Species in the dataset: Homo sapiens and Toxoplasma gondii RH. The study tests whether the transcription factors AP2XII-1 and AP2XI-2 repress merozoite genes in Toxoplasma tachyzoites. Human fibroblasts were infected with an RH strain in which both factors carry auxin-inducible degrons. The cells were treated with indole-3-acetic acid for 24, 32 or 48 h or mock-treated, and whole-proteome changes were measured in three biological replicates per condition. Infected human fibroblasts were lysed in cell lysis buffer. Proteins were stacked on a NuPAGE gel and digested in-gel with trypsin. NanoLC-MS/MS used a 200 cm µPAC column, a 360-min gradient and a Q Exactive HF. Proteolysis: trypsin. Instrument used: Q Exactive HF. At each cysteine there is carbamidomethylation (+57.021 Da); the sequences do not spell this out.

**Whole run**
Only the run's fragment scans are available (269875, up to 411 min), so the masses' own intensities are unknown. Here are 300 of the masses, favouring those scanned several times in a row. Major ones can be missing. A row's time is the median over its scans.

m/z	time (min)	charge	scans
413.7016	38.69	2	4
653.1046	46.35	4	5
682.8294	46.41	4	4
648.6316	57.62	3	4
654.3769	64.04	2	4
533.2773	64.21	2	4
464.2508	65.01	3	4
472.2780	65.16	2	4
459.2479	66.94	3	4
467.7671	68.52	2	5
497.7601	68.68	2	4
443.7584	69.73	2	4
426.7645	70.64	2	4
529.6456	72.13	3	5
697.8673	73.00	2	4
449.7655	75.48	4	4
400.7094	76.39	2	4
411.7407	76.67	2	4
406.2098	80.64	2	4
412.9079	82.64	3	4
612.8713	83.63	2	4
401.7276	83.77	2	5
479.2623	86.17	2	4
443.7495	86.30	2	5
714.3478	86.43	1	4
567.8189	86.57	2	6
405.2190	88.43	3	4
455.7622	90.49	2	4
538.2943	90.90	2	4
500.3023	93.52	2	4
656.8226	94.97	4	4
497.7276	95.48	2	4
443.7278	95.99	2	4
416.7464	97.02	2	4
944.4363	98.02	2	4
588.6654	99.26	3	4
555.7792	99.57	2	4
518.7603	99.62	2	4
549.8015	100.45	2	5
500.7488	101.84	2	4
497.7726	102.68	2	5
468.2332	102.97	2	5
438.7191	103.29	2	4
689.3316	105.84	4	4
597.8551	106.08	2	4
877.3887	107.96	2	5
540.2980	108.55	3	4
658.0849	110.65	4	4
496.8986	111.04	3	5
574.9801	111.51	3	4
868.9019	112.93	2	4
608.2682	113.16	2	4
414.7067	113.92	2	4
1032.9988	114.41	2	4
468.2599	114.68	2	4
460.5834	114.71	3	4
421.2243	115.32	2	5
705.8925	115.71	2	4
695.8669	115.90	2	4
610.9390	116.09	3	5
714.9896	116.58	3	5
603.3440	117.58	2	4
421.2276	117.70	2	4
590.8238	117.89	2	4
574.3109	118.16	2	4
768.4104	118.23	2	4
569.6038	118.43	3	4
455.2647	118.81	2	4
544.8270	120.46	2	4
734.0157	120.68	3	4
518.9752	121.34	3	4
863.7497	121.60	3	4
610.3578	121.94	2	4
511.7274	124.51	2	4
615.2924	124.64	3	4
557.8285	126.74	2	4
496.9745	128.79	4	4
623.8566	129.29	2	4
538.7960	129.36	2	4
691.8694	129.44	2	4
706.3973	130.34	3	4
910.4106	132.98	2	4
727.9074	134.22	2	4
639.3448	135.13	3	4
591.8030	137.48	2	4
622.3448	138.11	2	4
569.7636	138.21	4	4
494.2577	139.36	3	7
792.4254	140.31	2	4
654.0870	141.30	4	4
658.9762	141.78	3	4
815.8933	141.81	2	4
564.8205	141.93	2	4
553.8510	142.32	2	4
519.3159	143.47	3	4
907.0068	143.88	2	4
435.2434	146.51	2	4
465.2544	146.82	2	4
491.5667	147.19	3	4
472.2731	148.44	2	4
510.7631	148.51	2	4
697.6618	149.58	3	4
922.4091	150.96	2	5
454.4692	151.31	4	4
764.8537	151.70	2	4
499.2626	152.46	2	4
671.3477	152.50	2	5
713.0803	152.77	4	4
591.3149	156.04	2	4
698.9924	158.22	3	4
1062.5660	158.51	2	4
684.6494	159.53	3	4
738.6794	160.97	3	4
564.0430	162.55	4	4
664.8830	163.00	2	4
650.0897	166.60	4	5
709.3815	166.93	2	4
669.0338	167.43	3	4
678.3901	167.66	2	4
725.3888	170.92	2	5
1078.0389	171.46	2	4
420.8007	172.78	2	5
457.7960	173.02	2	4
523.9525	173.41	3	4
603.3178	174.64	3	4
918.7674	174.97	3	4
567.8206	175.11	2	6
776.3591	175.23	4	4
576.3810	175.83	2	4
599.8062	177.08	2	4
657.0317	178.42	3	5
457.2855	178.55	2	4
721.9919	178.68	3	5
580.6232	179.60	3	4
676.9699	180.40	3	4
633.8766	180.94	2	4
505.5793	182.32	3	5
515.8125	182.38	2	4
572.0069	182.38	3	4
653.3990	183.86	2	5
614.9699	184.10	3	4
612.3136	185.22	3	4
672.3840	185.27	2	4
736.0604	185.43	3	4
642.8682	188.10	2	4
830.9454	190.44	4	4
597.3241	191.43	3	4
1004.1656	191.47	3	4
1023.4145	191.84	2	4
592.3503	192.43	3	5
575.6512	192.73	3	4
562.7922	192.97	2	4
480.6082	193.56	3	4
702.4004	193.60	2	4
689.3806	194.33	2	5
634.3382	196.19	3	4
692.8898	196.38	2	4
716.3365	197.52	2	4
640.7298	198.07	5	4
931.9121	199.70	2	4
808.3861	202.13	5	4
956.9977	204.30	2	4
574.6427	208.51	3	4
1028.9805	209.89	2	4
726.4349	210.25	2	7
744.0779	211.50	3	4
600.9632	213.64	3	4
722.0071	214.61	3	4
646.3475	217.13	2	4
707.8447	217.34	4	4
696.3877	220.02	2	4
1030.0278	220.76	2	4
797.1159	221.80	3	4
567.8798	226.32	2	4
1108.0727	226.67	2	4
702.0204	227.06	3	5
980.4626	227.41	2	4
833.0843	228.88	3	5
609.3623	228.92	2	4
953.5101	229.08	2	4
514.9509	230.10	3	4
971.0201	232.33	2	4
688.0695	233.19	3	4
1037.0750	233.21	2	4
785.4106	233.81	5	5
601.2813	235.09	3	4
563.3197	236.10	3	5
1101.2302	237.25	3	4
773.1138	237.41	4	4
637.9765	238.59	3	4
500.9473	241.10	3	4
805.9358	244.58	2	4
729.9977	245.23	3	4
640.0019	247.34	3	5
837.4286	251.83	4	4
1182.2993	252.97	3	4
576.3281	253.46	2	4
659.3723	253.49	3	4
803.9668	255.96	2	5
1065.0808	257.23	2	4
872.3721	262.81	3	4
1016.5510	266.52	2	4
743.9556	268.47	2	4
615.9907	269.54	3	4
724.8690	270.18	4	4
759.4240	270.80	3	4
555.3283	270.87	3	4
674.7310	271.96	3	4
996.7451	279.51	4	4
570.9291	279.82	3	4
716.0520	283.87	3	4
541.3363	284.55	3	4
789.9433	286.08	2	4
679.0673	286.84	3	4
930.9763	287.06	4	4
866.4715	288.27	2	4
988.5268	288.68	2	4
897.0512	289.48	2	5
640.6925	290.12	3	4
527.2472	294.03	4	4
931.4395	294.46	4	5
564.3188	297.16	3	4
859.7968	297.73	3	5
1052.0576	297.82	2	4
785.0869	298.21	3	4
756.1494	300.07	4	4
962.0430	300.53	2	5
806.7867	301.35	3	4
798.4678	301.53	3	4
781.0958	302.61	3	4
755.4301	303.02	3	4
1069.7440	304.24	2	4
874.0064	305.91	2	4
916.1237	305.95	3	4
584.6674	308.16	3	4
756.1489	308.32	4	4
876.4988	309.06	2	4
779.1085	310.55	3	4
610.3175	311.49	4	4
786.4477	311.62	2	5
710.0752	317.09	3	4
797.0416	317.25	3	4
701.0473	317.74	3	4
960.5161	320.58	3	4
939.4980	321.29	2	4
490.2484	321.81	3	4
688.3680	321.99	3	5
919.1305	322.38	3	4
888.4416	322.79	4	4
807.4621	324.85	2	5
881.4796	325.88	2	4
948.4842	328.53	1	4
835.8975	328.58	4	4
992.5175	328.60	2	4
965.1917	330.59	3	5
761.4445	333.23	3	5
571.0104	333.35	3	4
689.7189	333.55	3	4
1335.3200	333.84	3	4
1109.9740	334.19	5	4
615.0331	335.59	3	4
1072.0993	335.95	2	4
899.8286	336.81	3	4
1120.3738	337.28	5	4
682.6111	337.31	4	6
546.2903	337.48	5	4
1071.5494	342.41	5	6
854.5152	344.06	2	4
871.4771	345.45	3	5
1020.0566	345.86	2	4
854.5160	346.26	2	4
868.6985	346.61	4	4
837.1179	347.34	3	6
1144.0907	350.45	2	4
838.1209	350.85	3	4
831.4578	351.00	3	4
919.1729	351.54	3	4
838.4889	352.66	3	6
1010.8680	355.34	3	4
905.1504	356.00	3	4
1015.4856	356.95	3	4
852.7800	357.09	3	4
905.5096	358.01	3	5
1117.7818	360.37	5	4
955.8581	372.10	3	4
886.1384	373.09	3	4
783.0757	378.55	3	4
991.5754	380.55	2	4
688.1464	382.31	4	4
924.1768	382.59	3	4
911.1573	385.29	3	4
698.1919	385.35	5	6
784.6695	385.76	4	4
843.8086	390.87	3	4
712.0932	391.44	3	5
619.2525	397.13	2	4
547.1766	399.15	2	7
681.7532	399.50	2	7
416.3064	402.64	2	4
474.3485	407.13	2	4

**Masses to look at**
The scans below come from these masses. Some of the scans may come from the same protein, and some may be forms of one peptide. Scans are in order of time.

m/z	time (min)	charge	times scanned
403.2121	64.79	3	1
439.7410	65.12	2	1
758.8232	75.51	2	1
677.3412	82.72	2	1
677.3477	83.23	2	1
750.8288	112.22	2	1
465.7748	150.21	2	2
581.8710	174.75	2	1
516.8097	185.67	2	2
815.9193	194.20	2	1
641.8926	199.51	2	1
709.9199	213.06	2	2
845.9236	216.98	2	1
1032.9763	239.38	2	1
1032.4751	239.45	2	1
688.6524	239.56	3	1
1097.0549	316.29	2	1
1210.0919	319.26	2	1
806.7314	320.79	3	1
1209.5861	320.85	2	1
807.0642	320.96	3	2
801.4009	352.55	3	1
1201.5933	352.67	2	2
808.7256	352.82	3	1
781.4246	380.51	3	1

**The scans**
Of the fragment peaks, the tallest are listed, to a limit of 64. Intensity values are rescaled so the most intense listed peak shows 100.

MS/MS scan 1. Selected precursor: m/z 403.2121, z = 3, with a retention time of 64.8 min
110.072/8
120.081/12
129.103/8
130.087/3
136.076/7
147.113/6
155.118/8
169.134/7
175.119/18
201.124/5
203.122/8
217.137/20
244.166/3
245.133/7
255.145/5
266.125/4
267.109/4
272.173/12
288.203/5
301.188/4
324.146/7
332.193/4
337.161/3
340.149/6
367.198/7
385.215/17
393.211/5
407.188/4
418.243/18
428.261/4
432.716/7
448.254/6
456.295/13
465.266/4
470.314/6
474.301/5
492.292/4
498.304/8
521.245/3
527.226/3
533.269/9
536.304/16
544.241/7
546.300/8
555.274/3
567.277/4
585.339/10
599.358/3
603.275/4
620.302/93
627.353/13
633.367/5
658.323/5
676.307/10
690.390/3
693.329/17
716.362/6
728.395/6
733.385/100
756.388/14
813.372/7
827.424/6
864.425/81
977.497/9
Assigned peaks:
175.119 y1
201.124 int IS
203.122 a2
217.137 int ML-28
245.133 int ML
367.198 y6^2
418.243 y3
432.716 y7^2
533.269 y4
603.275 y5-17
620.302 y5
716.362 y6-17
733.385 y6
864.425 y7
Likeliest peptide: VMLMISDKDR
Posterior probability: 99%
Protein: V-type proton ATPase subunit H (BN1205_039780, A0A125YWH2, Toxoplasma gondii)

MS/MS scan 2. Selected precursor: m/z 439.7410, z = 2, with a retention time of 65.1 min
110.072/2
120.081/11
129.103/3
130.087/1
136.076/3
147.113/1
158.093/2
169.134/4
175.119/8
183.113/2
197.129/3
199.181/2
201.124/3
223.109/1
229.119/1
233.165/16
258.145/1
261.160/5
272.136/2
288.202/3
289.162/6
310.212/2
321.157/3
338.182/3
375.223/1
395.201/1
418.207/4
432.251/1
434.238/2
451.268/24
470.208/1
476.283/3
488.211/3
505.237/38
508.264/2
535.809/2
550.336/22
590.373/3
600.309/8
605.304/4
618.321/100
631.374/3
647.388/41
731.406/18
Assigned peaks:
120.081 imm(F)
158.093 y1-17
175.119 y1
183.113 int LS-18
201.124 int LS
233.165 a2
261.160 b2
272.136 y3-17
289.162 y3
418.207 y4
488.211 y5-17
505.237 y5
600.309 y6-18
618.321 y6
731.406 y7
Likeliest peptide: FLLSEGGR
Posterior probability: 99%
Protein: V-type proton ATPase subunit H (BN1205_039780, A0A125YWH2, Toxoplasma gondii)

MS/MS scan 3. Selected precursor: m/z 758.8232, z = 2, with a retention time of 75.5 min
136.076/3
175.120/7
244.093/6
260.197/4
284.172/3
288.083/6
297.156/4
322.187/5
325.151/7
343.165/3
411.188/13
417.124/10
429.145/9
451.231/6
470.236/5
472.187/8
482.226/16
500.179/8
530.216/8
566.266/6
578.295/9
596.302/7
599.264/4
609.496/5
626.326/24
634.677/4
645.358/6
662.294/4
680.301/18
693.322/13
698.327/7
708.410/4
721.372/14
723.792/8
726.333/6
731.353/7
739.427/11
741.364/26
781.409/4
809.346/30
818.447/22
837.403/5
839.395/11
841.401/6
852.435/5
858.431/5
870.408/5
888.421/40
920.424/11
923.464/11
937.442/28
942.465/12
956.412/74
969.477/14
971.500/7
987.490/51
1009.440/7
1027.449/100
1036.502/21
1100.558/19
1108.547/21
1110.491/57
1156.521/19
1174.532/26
Assigned peaks:
175.120 y1
244.093 b2
322.187 y2
325.151 b3-18
343.165 b3
451.231 y3
472.187 b4-18
566.266 y4
662.294 y5-18
680.301 y5
809.346 y6
956.412 y7
1009.440 y8-18
1027.449 y8
1110.491 y9-64
Likeliest peptide: ENVM(ox)AFENDEFR
Posterior probability: 99%
Protein: V-type proton ATPase subunit H (BN1205_039780, A0A125YWH2, Toxoplasma gondii)

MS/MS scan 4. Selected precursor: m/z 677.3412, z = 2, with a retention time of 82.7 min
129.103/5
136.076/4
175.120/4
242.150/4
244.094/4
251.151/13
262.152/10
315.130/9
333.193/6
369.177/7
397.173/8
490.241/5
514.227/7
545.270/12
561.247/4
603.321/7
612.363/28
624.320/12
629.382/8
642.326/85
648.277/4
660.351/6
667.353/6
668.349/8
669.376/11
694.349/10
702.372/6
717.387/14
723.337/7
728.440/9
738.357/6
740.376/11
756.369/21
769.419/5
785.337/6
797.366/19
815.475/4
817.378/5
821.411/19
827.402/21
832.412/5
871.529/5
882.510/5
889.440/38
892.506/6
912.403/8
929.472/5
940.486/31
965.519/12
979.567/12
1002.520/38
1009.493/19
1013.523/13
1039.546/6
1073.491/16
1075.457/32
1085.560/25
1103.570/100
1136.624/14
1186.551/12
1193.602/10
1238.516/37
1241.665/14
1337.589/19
Assigned peaks:
129.103 y1-18
244.094 b2
315.130 b3
333.193 y2
397.173 b4-17
545.270 y4
624.320 y5-18
642.326 y5
694.349 b7-18
738.357 y6-18
756.369 y6
827.402 y7
889.440 b9-17
940.486 y8
Likeliest peptide: QDAVLANPPDWK
Posterior probability: 90%
Protein: V-type proton ATPase subunit H (BN1205_039780, A0A125YWH2, Toxoplasma gondii)
Apparently also in the isolation window: LVDRVDALMVEHSPECR (3+, m/z 676.00): y1 175.120, y4 561.247, y5 648.277, b7 769.419, y6 785.337, b8 882.510, b11 1241.665

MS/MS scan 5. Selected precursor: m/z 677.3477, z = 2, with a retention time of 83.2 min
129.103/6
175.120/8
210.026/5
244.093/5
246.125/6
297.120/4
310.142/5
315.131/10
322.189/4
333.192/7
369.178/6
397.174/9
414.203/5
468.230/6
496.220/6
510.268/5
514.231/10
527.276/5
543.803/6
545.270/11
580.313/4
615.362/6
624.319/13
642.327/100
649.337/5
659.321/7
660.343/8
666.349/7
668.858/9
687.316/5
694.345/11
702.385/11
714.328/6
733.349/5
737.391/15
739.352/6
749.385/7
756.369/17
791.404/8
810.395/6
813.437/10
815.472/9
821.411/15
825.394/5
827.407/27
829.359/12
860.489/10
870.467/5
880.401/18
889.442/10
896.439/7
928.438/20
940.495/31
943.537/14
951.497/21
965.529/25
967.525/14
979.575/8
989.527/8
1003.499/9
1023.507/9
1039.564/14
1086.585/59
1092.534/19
The same precursor as scan 4. The peaks in common include that scan's b2, b3, y2, y4, y5, y6, y7 and y8.
Assigned peaks:
129.103 y1-18
244.093 b2
297.120 b3-18
310.142 int PPD
315.131 b3
333.192 y2
397.174 b4-17
414.203 b4
496.220 int PPDW
527.276 b5
545.270 y4
580.313 b6-18
624.319 y5-18
642.327 y5
694.345 b7-18
739.352 y6-17
756.369 y6
791.404 b8-18
827.407 y7
889.442 b9-17
940.495 y8
1003.499 b10-18
1039.564 y9
Likeliest peptide: QDAVLANPPDWK
Posterior probability: 99%
Protein: V-type proton ATPase subunit H (BN1205_039780, A0A125YWH2, Toxoplasma gondii)

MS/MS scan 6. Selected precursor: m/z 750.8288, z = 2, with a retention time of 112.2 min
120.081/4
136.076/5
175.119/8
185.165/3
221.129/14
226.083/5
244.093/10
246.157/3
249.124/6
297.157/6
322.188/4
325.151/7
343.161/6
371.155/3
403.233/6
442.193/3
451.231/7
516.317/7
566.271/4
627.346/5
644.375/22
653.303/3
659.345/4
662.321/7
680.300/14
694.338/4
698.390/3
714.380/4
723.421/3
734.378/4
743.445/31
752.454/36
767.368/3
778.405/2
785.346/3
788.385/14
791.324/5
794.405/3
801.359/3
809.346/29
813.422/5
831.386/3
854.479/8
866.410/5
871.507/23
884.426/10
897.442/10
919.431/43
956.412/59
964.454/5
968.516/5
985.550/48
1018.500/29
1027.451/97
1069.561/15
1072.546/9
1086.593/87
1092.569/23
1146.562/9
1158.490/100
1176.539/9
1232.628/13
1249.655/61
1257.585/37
Compared with scan 3, the neutral mass is about 15.99 Da lighter. The peaks in common include scan 3's b3, y1, y2, y3, y5, y6, y7 and y8.
Assigned peaks:
120.081 imm(F)
175.119 y1
226.083 b2-18
244.093 b2
322.188 y2
325.151 b3-18
343.161 b3
451.231 y3
680.300 y5
809.346 y6
956.412 y7
1027.451 y8
1158.490 y9
Likeliest peptide: ENVMAFENDEFR
Posterior probability: 99%
Protein: V-type proton ATPase subunit H (BN1205_039780, A0A125YWH2, Toxoplasma gondii)
Apparently also in the isolation window: TFYTNQVQILDR (2+, m/z 749.39): b2 249.124, y3 403.233, y4 516.317, y5 644.375, y6 743.445, y7 871.507, y8 985.550, y9 1086.593, y10 1249.655

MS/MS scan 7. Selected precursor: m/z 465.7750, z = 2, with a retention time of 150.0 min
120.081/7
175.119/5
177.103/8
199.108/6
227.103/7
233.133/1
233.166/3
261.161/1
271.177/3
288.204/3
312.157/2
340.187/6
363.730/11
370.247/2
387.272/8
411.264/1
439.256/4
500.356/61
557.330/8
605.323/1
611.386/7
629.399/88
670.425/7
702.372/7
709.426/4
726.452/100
Assigned peaks:
120.081 imm(F)
175.119 y1
177.103 a2
199.108 int PE-28
227.103 int PE
271.177 y2-17
288.204 y2
340.187 int PEL
363.730 y6^2
370.247 y3-17
387.272 y3
439.256 int PELV
500.356 y4
611.386 y5-18
629.399 y5
709.426 y6-17
726.452 y6
Likeliest peptide: GFPELVLR
Posterior probability: 99%
Protein: V-type proton ATPase subunit H (BN1205_039780, A0A125YWH2, Toxoplasma gondii)

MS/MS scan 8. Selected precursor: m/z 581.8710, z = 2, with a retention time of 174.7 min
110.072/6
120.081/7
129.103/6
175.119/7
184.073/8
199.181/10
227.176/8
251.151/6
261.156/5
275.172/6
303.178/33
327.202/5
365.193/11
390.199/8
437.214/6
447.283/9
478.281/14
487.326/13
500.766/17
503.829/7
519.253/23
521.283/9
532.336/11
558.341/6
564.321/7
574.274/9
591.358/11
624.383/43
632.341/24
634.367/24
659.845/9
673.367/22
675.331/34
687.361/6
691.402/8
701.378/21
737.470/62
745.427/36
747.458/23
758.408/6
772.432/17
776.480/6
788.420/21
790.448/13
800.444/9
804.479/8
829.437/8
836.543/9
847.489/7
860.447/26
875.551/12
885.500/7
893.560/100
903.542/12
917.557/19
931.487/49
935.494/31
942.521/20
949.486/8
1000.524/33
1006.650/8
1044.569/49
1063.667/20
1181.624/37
Assigned peaks:
110.072 imm(H)
129.103 a2
327.202 b4
365.193 int LHN
447.283 y8^2
478.281 int LHNL
487.326 y4
503.829 y9^2
532.336 y10^2
624.383 y5
737.470 y6
790.448 b8
836.543 y7
875.551 a9
893.560 y8
903.542 b9
1006.650 y9
1063.667 y10
Likeliest peptide: VGLGVLHNLLK
Posterior probability: 99%
Protein: V-type proton ATPase subunit H (BN1205_039780, A0A125YWH2, Toxoplasma gondii)
Apparently also in the isolation window: AEIIHHLADLLTDQR (3+, m/z 582.32): y1 175.119, y2 303.178, y4 519.253, y5 632.341, b6 701.378, y6 745.427, y7 860.447, b8 885.500, y8 931.487, b9 1000.524, y9 1044.569, y10 1181.624

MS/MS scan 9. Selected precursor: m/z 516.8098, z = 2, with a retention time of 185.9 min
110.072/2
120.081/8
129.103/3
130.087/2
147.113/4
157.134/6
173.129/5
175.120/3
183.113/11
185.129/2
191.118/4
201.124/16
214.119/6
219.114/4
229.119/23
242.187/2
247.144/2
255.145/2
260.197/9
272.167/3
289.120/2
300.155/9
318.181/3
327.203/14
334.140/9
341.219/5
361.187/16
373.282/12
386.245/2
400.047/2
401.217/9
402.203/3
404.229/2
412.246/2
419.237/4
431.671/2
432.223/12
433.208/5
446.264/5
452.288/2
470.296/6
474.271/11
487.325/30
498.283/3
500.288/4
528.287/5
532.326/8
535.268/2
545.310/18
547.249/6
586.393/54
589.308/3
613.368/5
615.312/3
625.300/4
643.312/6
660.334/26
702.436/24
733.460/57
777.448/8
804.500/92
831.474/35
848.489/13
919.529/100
Assigned peaks:
120.081 imm(F)
129.103 y1-18
130.087 y1-17
147.113 y1
191.118 int AF-28
201.124 a2
214.119 int VN
219.114 int AF
229.119 b2
242.187 y2-18
247.144 int FV
260.197 y2
300.155 b3
318.181 int AFV
327.203 int VNL
334.140 int DAF
341.219 int NLL
361.187 int FVN
373.282 y3
432.223 int AFVN
433.208 int DAFV
470.296 y4-17
474.271 int FVNL
487.325 y4
528.287 b5-18
586.393 y5
643.312 b6-17
660.334 b6
733.460 y6
804.500 y7
919.529 y8
Likeliest peptide: LDAFVNLLK
Posterior probability: 99%
Protein: V-type proton ATPase subunit H (BN1205_039780, A0A125YWH2, Toxoplasma gondii)

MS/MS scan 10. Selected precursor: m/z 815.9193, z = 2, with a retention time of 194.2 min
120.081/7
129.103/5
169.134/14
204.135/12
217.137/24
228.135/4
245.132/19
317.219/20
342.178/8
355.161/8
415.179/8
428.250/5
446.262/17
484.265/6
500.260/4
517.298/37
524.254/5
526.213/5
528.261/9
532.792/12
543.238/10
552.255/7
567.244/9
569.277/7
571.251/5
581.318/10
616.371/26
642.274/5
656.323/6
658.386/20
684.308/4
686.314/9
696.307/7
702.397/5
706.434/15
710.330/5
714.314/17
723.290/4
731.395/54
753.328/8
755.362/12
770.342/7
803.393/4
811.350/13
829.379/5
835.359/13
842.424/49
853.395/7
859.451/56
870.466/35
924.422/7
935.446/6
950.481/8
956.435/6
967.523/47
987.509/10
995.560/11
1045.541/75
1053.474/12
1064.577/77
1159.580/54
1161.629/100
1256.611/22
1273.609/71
Assigned peaks:
129.103 y1-18
204.135 y2
217.137 a2
228.135 int LN
245.132 b2
317.219 y3
342.178 int LNN
428.250 y4-18
446.262 y4
517.298 y5
528.261 int LNNW
569.277 b5-17
616.371 y6
731.395 y7
755.362 b6-17
842.424 y8-17
859.451 y8
1045.541 y9
1159.580 y10
1273.609 y11
Likeliest peptide: LMLNNWQDVAELGK
Posterior probability: 99%
Protein: V-type proton ATPase subunit H (BN1205_039780, A0A125YWH2, Toxoplasma gondii)

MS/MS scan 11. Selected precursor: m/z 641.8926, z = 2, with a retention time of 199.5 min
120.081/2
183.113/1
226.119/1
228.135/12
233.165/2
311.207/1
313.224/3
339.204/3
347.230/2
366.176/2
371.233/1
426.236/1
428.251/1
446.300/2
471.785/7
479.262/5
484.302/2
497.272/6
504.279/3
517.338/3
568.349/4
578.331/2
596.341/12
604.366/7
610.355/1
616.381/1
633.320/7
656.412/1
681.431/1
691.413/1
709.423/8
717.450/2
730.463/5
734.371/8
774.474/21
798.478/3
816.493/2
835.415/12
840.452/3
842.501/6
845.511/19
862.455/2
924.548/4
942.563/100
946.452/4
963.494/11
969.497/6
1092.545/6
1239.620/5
Assigned peaks:
226.119 int PAG
228.135 b3
339.204 int LPAG
347.230 y3
426.236 int PAGLS
446.300 y4
471.785 y10^2
497.272 int PAGLSA
517.338 y5
604.366 y6
717.450 y7
774.474 y8
845.511 y9
924.548 y10-18
942.563 y10
Likeliest peptide: AGVLPAGLSAVLSK
Posterior probability: 99%
Protein: V-type proton ATPase subunit H (BN1205_039780, A0A125YWH2, Toxoplasma gondii)

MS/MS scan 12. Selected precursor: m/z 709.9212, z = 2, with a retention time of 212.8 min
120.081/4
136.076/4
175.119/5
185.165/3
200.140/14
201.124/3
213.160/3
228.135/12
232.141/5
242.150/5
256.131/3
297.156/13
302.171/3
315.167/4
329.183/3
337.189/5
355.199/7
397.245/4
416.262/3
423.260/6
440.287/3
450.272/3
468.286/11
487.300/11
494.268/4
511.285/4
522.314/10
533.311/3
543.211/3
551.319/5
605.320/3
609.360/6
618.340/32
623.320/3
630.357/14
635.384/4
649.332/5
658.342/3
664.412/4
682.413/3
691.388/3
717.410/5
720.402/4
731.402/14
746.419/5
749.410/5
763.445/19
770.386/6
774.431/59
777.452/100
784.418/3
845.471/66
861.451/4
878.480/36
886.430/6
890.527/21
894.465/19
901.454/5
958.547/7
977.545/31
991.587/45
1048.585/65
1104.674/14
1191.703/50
Assigned peaks:
136.076 imm(Y)
200.140 a2
228.135 b2
256.131 int PAS
297.156 b3-18
302.171 int SLT
315.167 b3
355.199 int PASV
423.260 y3
468.286 int PASVL
511.285 b5-18
609.360 y5
777.452 y7
890.527 y8
991.587 y9
1104.674 y10
1191.703 y11
Likeliest peptide: NLSLTLPASVLYK
Posterior probability: 99%
Protein: V-type proton ATPase subunit H (BN1205_039780, A0A125YWH2, Toxoplasma gondii)
Apparently also in the isolation window: VIESTQDLGNDLAGVMALQR (3+, m/z 710.70): y1 175.119, b2 213.160, y3 416.262, y4 487.300, y5 618.340, b6 658.342, y6 717.410, y7 774.431, y8 845.471, y9 958.547

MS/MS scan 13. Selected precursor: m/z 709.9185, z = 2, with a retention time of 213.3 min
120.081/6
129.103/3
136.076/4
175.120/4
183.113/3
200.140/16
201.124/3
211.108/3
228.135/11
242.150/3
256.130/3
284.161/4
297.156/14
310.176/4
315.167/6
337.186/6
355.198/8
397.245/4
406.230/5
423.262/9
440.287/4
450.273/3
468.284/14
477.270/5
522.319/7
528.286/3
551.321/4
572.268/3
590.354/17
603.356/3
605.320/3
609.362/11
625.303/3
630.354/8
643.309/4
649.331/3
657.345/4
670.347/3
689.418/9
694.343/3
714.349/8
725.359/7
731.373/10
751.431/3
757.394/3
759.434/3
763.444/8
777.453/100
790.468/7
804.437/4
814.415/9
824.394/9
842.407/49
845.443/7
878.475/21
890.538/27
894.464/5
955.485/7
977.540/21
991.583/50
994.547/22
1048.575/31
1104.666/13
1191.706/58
The same precursor as scan 12. Recurring here: that scan's b3, y3, y5, y7, y8, y9, y10 and y11.
Assigned peaks:
129.103 y1-18
136.076 imm(Y)
183.113 int LS-18
200.140 a2
201.124 int LS
211.108 b2-17
228.135 b2
256.130 int PAS
297.156 b3-18
310.176 y2
315.167 b3
355.198 int PASV
423.262 y3
468.284 int PASVL
609.362 y5
777.453 y7
890.538 y8
991.583 y9
1104.666 y10
1191.706 y11
Likeliest peptide: NLSLTLPASVLYK
Posterior probability: 99%
Protein: V-type proton ATPase subunit H (BN1205_039780, A0A125YWH2, Toxoplasma gondii)

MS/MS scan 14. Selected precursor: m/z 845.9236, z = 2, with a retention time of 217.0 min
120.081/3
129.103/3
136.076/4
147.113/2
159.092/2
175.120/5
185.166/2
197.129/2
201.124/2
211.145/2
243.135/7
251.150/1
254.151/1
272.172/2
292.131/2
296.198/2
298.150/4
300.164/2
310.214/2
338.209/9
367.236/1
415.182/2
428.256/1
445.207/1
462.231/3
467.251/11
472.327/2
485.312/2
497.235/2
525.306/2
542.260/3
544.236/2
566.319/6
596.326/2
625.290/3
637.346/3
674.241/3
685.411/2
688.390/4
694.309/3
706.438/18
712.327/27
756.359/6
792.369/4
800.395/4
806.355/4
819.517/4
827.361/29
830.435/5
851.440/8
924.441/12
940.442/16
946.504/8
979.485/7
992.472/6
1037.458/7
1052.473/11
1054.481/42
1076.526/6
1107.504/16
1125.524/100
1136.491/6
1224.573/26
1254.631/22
Assigned peaks:
136.076 imm(Y)
175.120 y1
197.129 a2
243.135 int LE
310.214 a3
338.209 b3
445.207 y4-17
462.231 y4
467.251 b4
566.319 b5
625.290 y5
637.346 b6
694.309 y6-18
712.327 y6
827.361 y7
940.442 y8
1037.458 y9-17
1054.481 y9
1107.504 y10-18
1125.524 y10
1224.573 y11
Likeliest peptide: (pyro)-QLLEVANLDSYTADR
Posterior probability: 99%
Protein: V-type proton ATPase subunit H (BN1205_039780, A0A125YWH2, Toxoplasma gondii)

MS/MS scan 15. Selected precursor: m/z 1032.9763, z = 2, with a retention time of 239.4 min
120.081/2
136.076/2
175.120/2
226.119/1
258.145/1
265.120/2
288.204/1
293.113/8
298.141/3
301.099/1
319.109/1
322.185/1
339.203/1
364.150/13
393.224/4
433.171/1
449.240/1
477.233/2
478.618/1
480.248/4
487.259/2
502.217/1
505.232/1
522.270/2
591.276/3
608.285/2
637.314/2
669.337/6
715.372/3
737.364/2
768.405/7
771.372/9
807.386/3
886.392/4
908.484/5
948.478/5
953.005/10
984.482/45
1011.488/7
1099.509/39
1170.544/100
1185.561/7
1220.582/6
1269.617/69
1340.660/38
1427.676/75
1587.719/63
Assigned peaks:
120.081 imm(F)
136.076 imm(Y)
175.120 y1
258.145 int SAV
265.120 a2
293.113 b2
301.099 int CSA-18
319.109 int CSA
322.185 y2
364.150 b3
393.224 y3
449.240 a4
477.233 b4
505.232 int EVFE
522.270 y4
669.337 y5
768.405 y6
984.482 y8
1099.509 y9
1170.544 y10
1269.617 y11
1340.660 y12
1427.676 y13
1587.719 y14
Likeliest peptide: YEALCSAVADSEVFEAFR at M+1
Posterior probability: 99%
Protein: V-type proton ATPase subunit H (BN1205_039780, A0A125YWH2, Toxoplasma gondii)

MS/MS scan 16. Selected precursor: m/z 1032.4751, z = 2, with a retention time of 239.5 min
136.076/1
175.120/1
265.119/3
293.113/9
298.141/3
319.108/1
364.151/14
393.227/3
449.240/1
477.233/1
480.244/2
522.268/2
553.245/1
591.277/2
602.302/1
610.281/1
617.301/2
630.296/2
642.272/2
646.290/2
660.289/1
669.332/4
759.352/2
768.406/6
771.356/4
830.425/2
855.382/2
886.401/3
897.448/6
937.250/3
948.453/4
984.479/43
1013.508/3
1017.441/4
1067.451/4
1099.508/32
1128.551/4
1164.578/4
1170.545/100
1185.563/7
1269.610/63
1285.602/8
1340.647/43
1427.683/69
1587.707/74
Assigned peaks:
136.076 imm(Y)
175.120 y1
265.119 a2
293.113 b2
319.108 int CSA
364.151 b3
393.227 y3
449.240 a4
477.233 b4
522.268 y4
669.332 y5
768.406 y6
897.448 y7
984.479 y8
1099.508 y9
1170.545 y10
1269.610 y11
1340.647 y12
1427.683 y13
1587.707 y14
Likeliest peptide: YEALCSAVADSEVFEAFR
Posterior probability: 99%
Protein: V-type proton ATPase subunit H (BN1205_039780, A0A125YWH2, Toxoplasma gondii)

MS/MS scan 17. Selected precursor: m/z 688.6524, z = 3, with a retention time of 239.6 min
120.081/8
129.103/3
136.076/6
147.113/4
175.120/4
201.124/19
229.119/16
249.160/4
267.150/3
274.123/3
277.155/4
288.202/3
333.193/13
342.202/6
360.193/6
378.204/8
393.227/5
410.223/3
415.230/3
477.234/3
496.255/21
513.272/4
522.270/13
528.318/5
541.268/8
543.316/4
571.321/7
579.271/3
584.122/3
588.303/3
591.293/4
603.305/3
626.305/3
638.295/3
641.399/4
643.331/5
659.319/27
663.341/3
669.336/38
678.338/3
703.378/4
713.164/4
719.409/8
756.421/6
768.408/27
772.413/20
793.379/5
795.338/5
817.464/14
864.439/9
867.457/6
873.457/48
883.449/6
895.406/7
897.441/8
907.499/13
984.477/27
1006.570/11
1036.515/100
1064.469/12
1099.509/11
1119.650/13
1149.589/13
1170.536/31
The same neutral mass as scan 16, in a different charge state and at about the same time. Shared peaks include scan 16's y3, y4, y5, y6, y7, y8, y9 and y10.
Assigned peaks:
120.081 imm(F)
136.076 imm(Y)
175.120 y1
393.227 y3
477.234 b4
522.270 y4
626.305 y11-18^2
669.336 y5
768.408 y6
795.338 b7
897.441 y7
984.477 y8
1099.509 y9
1170.536 y10
Likeliest peptide: YEALCSAVADSEVFEAFR
Posterior probability: 99%
Protein: V-type proton ATPase subunit H (BN1205_039780, A0A125YWH2, Toxoplasma gondii)
Apparently also in the isolation window: DLIYTLYYWK (2+, m/z 689.36): y1 147.113, b2 229.119, y2 333.193, b3 342.202, y3 496.255, y4 659.319, y6 873.457, y7 1036.515

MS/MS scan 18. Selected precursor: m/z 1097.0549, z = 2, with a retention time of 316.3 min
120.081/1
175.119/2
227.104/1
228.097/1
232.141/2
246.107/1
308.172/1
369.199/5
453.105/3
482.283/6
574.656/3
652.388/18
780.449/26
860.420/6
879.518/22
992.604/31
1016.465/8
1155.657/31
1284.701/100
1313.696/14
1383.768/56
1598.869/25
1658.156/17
Assigned peaks:
120.081 imm(F)
175.119 y1
228.097 b3-18
232.141 y2
246.107 b3
308.172 int LHG
369.199 y3
482.283 y4
652.388 y6
780.449 y7
879.518 y8
992.604 y9
1155.657 y10
1284.701 y11
1383.768 y12
1598.869 y14
Likeliest peptide: SGTFSDSQVEYLVQGLLHGR
Posterior probability: 99%
Protein: V-type proton ATPase subunit H (BN1205_039780, A0A125YWH2, Toxoplasma gondii)

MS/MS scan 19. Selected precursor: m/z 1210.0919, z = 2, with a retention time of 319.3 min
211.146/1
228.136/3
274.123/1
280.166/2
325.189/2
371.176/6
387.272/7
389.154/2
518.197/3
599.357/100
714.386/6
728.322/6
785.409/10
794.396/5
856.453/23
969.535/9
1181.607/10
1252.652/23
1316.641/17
Assigned peaks:
211.146 int PL
228.136 b2
274.123 int LC
325.189 b3
371.176 int PLC
387.272 y3
599.357 y5
714.386 y6
785.409 y7
856.453 y8
969.535 y9
1252.652 y12-64
1316.641 y12
Likeliest peptide: INPLCLDEFAEM(ox)LAADPDLVR at M+1
Posterior probability: 90%
Protein: V-type proton ATPase subunit H (BN1205_039780, A0A125YWH2, Toxoplasma gondii)

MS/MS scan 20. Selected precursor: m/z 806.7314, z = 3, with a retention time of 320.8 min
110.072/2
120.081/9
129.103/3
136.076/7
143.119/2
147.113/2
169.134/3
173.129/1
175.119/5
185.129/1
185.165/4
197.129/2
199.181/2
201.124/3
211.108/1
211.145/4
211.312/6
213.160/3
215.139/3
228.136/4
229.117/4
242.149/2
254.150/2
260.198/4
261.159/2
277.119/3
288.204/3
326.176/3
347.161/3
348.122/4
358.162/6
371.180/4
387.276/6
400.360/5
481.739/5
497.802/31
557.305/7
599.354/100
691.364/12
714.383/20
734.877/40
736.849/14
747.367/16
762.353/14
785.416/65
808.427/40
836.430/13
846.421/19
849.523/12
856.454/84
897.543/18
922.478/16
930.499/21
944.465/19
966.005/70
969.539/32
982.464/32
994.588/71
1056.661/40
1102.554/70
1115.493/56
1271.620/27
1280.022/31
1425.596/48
Assigned peaks:
120.081 imm(F)
175.119 y1
211.108 b2-17
228.136 b2
348.122 int AEM(ox)
358.162 int LDE
387.276 y3
599.354 y5
714.383 y6
785.416 y7
856.454 y8
969.539 y9
Likeliest peptide: INPLCLDEFAEM(ox)LAADPDLVR
Posterior probability: 90%
Protein: V-type proton ATPase subunit H (BN1205_039780, A0A125YWH2, Toxoplasma gondii)

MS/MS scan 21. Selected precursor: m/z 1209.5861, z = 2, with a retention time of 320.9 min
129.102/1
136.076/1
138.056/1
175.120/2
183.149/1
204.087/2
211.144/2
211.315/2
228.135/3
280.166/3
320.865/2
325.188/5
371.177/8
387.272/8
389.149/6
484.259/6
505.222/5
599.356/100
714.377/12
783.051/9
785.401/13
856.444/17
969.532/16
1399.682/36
Same neutral mass as scan 20, at another charge and at about the same time. The peaks in common include scan 20's b2, y1, y3, y5, y6, y7, y8 and y9.
Assigned peaks:
175.120 y1
183.149 int PL-28
211.144 int PL
228.135 b2
325.188 b3
371.177 int PLC
387.272 y3
389.149 int CLD
484.259 int PLCL
599.356 y5
714.377 y6
785.401 y7
856.444 y8
969.532 y9
Likeliest peptide: INPLCLDEFAEM(ox)LAADPDLVR
Posterior probability: 90%
Protein: V-type proton ATPase subunit H (BN1205_039780, A0A125YWH2, Toxoplasma gondii)

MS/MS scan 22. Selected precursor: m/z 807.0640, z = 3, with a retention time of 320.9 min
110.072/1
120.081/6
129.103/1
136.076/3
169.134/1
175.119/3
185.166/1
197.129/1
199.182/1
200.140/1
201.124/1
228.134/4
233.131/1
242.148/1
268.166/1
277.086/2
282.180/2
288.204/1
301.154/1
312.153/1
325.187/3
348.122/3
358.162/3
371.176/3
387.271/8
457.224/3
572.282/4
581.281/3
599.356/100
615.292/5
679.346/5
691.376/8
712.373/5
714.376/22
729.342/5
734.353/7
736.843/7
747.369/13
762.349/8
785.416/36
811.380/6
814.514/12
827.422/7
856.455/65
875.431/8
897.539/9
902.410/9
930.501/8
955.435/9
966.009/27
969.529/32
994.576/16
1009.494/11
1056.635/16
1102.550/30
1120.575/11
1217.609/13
Assigned peaks:
120.081 imm(F)
175.119 y1
200.140 a2
228.134 b2
277.086 int EM(ox)
325.187 b3
348.122 int AEM(ox)
358.162 int LDE
371.176 int PLC
387.271 y3
581.281 b5-17
599.356 y5
714.376 y6
785.416 y7
856.455 y8
969.529 y9
Likeliest peptide: INPLCLDEFAEM(ox)LAADPDLVR at M+1
Posterior probability: 90%
Protein: V-type proton ATPase subunit H (BN1205_039780, A0A125YWH2, Toxoplasma gondii)

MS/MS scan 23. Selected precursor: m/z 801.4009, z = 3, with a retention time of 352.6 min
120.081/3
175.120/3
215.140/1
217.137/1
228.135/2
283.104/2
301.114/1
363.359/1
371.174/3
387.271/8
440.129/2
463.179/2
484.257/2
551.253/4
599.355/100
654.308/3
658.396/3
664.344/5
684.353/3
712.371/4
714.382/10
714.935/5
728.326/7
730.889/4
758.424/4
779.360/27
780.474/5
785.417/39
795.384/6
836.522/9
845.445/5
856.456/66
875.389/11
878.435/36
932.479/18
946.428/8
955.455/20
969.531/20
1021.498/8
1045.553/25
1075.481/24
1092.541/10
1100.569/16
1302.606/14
Compared with scan 21, the neutral mass is about 15.98 Da lighter. The peaks in common include that scan's b2, y1, y3, y5, y6, y7, y8 and y9.
Assigned peaks:
120.081 imm(F)
175.120 y1
228.135 b2
371.174 int PLC
387.271 y3
484.257 int PLCL
599.355 y5
714.382 y6
728.326 int PLCLDE
785.417 y7
795.384 precursor-18^3
856.456 y8
955.455 b8
969.531 y9
1100.569 y10
1302.606 b11
Likeliest peptide: INPLCLDEFAEMLAADPDLVR
Posterior probability: 99%
Protein: V-type proton ATPase subunit H (BN1205_039780, A0A125YWH2, Toxoplasma gondii)

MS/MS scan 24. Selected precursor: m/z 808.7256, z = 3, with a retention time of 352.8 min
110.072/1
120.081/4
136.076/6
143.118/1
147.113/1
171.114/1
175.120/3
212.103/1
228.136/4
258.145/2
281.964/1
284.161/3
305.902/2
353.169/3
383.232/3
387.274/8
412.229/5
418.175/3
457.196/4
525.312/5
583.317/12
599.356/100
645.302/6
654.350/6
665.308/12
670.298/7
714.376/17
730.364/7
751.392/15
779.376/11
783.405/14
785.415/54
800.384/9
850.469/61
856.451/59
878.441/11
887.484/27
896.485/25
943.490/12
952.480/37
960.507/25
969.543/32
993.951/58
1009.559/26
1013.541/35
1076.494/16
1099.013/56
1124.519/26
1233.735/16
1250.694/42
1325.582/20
Relative to scan 23, the neutral mass is about 21.97 Da heavier. The peaks in common include that scan's b2, y1, y3, y5, y6, y7, y8 and y9.
Assigned peaks:
120.081 imm(F)
175.120 y1
212.103 int NP
228.136 b2
387.274 y3
599.356 y5
714.376 y6
785.415 y7
856.451 y8
969.543 y9
993.951 y17^2
1099.013 y19^2
1124.519 b9
Likeliest peptide: INPLCLDEFAEMLAADPDLVR plus a sodium ion in place of a proton (+21.982 Da), site not determined
Posterior probability: 90%
Protein: V-type proton ATPase subunit H (BN1205_039780, A0A125YWH2, Toxoplasma gondii)

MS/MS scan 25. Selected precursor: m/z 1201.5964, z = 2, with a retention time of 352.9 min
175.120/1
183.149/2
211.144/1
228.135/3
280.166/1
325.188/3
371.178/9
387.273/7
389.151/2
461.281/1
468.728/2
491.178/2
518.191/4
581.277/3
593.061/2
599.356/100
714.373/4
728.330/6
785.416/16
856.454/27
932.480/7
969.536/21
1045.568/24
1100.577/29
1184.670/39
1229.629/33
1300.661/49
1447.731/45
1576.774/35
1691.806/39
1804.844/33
Same neutral mass as scan 23, in a different charge state and at about the same time. Recurring here: scan 23's y1, y3, y5, y6, y7, y8, y9 and y10.
Assigned peaks:
175.120 y1
183.149 int PL-28
211.144 int PL
228.135 b2
325.188 b3
371.178 int PLC
387.273 y3
389.151 int CLD
518.191 int CLDE
581.277 b5-17
599.356 y5
714.373 y6
728.330 int PLCLDE
785.416 y7
856.454 y8
969.536 y9
1100.577 y10
1229.629 y11
1300.661 y12
1447.731 y13
1576.774 y14
1691.806 y15
Likeliest peptide: INPLCLDEFAEMLAADPDLVR
Posterior probability: 99%
Protein: V-type proton ATPase subunit H (BN1205_039780, A0A125YWH2, Toxoplasma gondii)

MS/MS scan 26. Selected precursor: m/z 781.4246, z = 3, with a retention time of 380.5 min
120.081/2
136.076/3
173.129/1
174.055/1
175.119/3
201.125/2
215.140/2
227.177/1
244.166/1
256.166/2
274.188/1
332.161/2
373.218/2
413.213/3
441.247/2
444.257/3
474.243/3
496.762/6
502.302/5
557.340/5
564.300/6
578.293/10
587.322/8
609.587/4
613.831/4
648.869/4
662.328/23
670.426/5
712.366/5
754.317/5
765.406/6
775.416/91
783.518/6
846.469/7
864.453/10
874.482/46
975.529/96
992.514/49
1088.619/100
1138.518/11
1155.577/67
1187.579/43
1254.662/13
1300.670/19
Assigned peaks:
136.076 imm(Y)
173.129 int TV-28
175.119 y1
201.125 int TV
215.140 a2
274.188 y2
496.762 b9^2
502.302 y4
578.293 b10^2
662.328 y5
775.416 y6
864.453 b8
874.482 y7
975.529 y8
992.514 b9
1088.619 y9
1155.577 b10
1254.662 b11
Likeliest peptide: LEGNLHTVQYVLTVLCEVVR
Posterior probability: 99%
Protein: V-type proton ATPase subunit H (BN1205_039780, A0A125YWH2, Toxoplasma gondii)
Apparently also in the isolation window: TATFAIAALQLIDYNINNCQVLILAPTR (4+, m/z 780.18): y3 373.218, y4 444.257, y5 557.340, y6 670.426

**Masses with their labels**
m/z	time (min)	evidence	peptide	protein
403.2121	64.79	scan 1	VMLMISDKDR	V-type proton ATPase subunit H (A0A125YWH2)
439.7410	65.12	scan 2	FLLSEGGR	V-type proton ATPase subunit H (A0A125YWH2)
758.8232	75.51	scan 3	ENVM(ox)AFENDEFR	V-type proton ATPase subunit H (A0A125YWH2)
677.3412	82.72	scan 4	QDAVLANPPDWK	V-type proton ATPase subunit H (A0A125YWH2)
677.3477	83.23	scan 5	QDAVLANPPDWK	V-type proton ATPase subunit H (A0A125YWH2)
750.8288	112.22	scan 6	ENVMAFENDEFR	V-type proton ATPase subunit H (A0A125YWH2)
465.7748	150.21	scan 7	GFPELVLR	V-type proton ATPase subunit H (A0A125YWH2)
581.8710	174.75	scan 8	VGLGVLHNLLK	V-type proton ATPase subunit H (A0A125YWH2)
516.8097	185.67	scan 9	LDAFVNLLK	V-type proton ATPase subunit H (A0A125YWH2)
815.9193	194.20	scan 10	LMLNNWQDVAELGK	V-type proton ATPase subunit H (A0A125YWH2)
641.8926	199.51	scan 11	AGVLPAGLSAVLSK	V-type proton ATPase subunit H (A0A125YWH2)
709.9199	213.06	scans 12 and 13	NLSLTLPASVLYK	V-type proton ATPase subunit H (A0A125YWH2)
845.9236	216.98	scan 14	(pyro)-QLLEVANLDSYTADR	V-type proton ATPase subunit H (A0A125YWH2)
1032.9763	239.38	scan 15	YEALCSAVADSEVFEAFR at M+1	V-type proton ATPase subunit H (A0A125YWH2)
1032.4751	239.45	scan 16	YEALCSAVADSEVFEAFR	V-type proton ATPase subunit H (A0A125YWH2)
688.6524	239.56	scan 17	YEALCSAVADSEVFEAFR	V-type proton ATPase subunit H (A0A125YWH2)
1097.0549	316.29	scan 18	SGTFSDSQVEYLVQGLLHGR	V-type proton ATPase subunit H (A0A125YWH2)
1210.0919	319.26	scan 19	INPLCLDEFAEM(ox)LAADPDLVR at M+1	V-type proton ATPase subunit H (A0A125YWH2)
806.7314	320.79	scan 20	INPLCLDEFAEM(ox)LAADPDLVR	V-type proton ATPase subunit H (A0A125YWH2)
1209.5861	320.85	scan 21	INPLCLDEFAEM(ox)LAADPDLVR	V-type proton ATPase subunit H (A0A125YWH2)
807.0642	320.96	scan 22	INPLCLDEFAEM(ox)LAADPDLVR at M+1	V-type proton ATPase subunit H (A0A125YWH2)
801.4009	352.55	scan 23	INPLCLDEFAEMLAADPDLVR	V-type proton ATPase subunit H (A0A125YWH2)
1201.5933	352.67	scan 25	INPLCLDEFAEMLAADPDLVR	V-type proton ATPase subunit H (A0A125YWH2)
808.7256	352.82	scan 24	INPLCLDEFAEMLAADPDLVR with a sodium ion in place of a proton (+21.982 Da); the site is not settled	V-type proton ATPase subunit H (A0A125YWH2)
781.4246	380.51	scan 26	LEGNLHTVQYVLTVLCEVVR	V-type proton ATPase subunit H (A0A125YWH2)

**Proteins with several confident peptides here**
- Scans 1, 2, 3, 4, 5, 6, 7, 8, 9, 10, 11, 12, 13, 14, 15, 16, 17, 18, 19, 20, 21, 22, 23, 24, 25 and 26: 15 peptides of V-type proton ATPase subunit H (BN1205_039780, A0A125YWH2, Toxoplasma gondii). These scans cover residues 51-62, 67-101, 109-128, 134-166, 180-199, 204-220, 233-253, 295-305, 381-392, 440-449 and 462-475 of its 475 residues.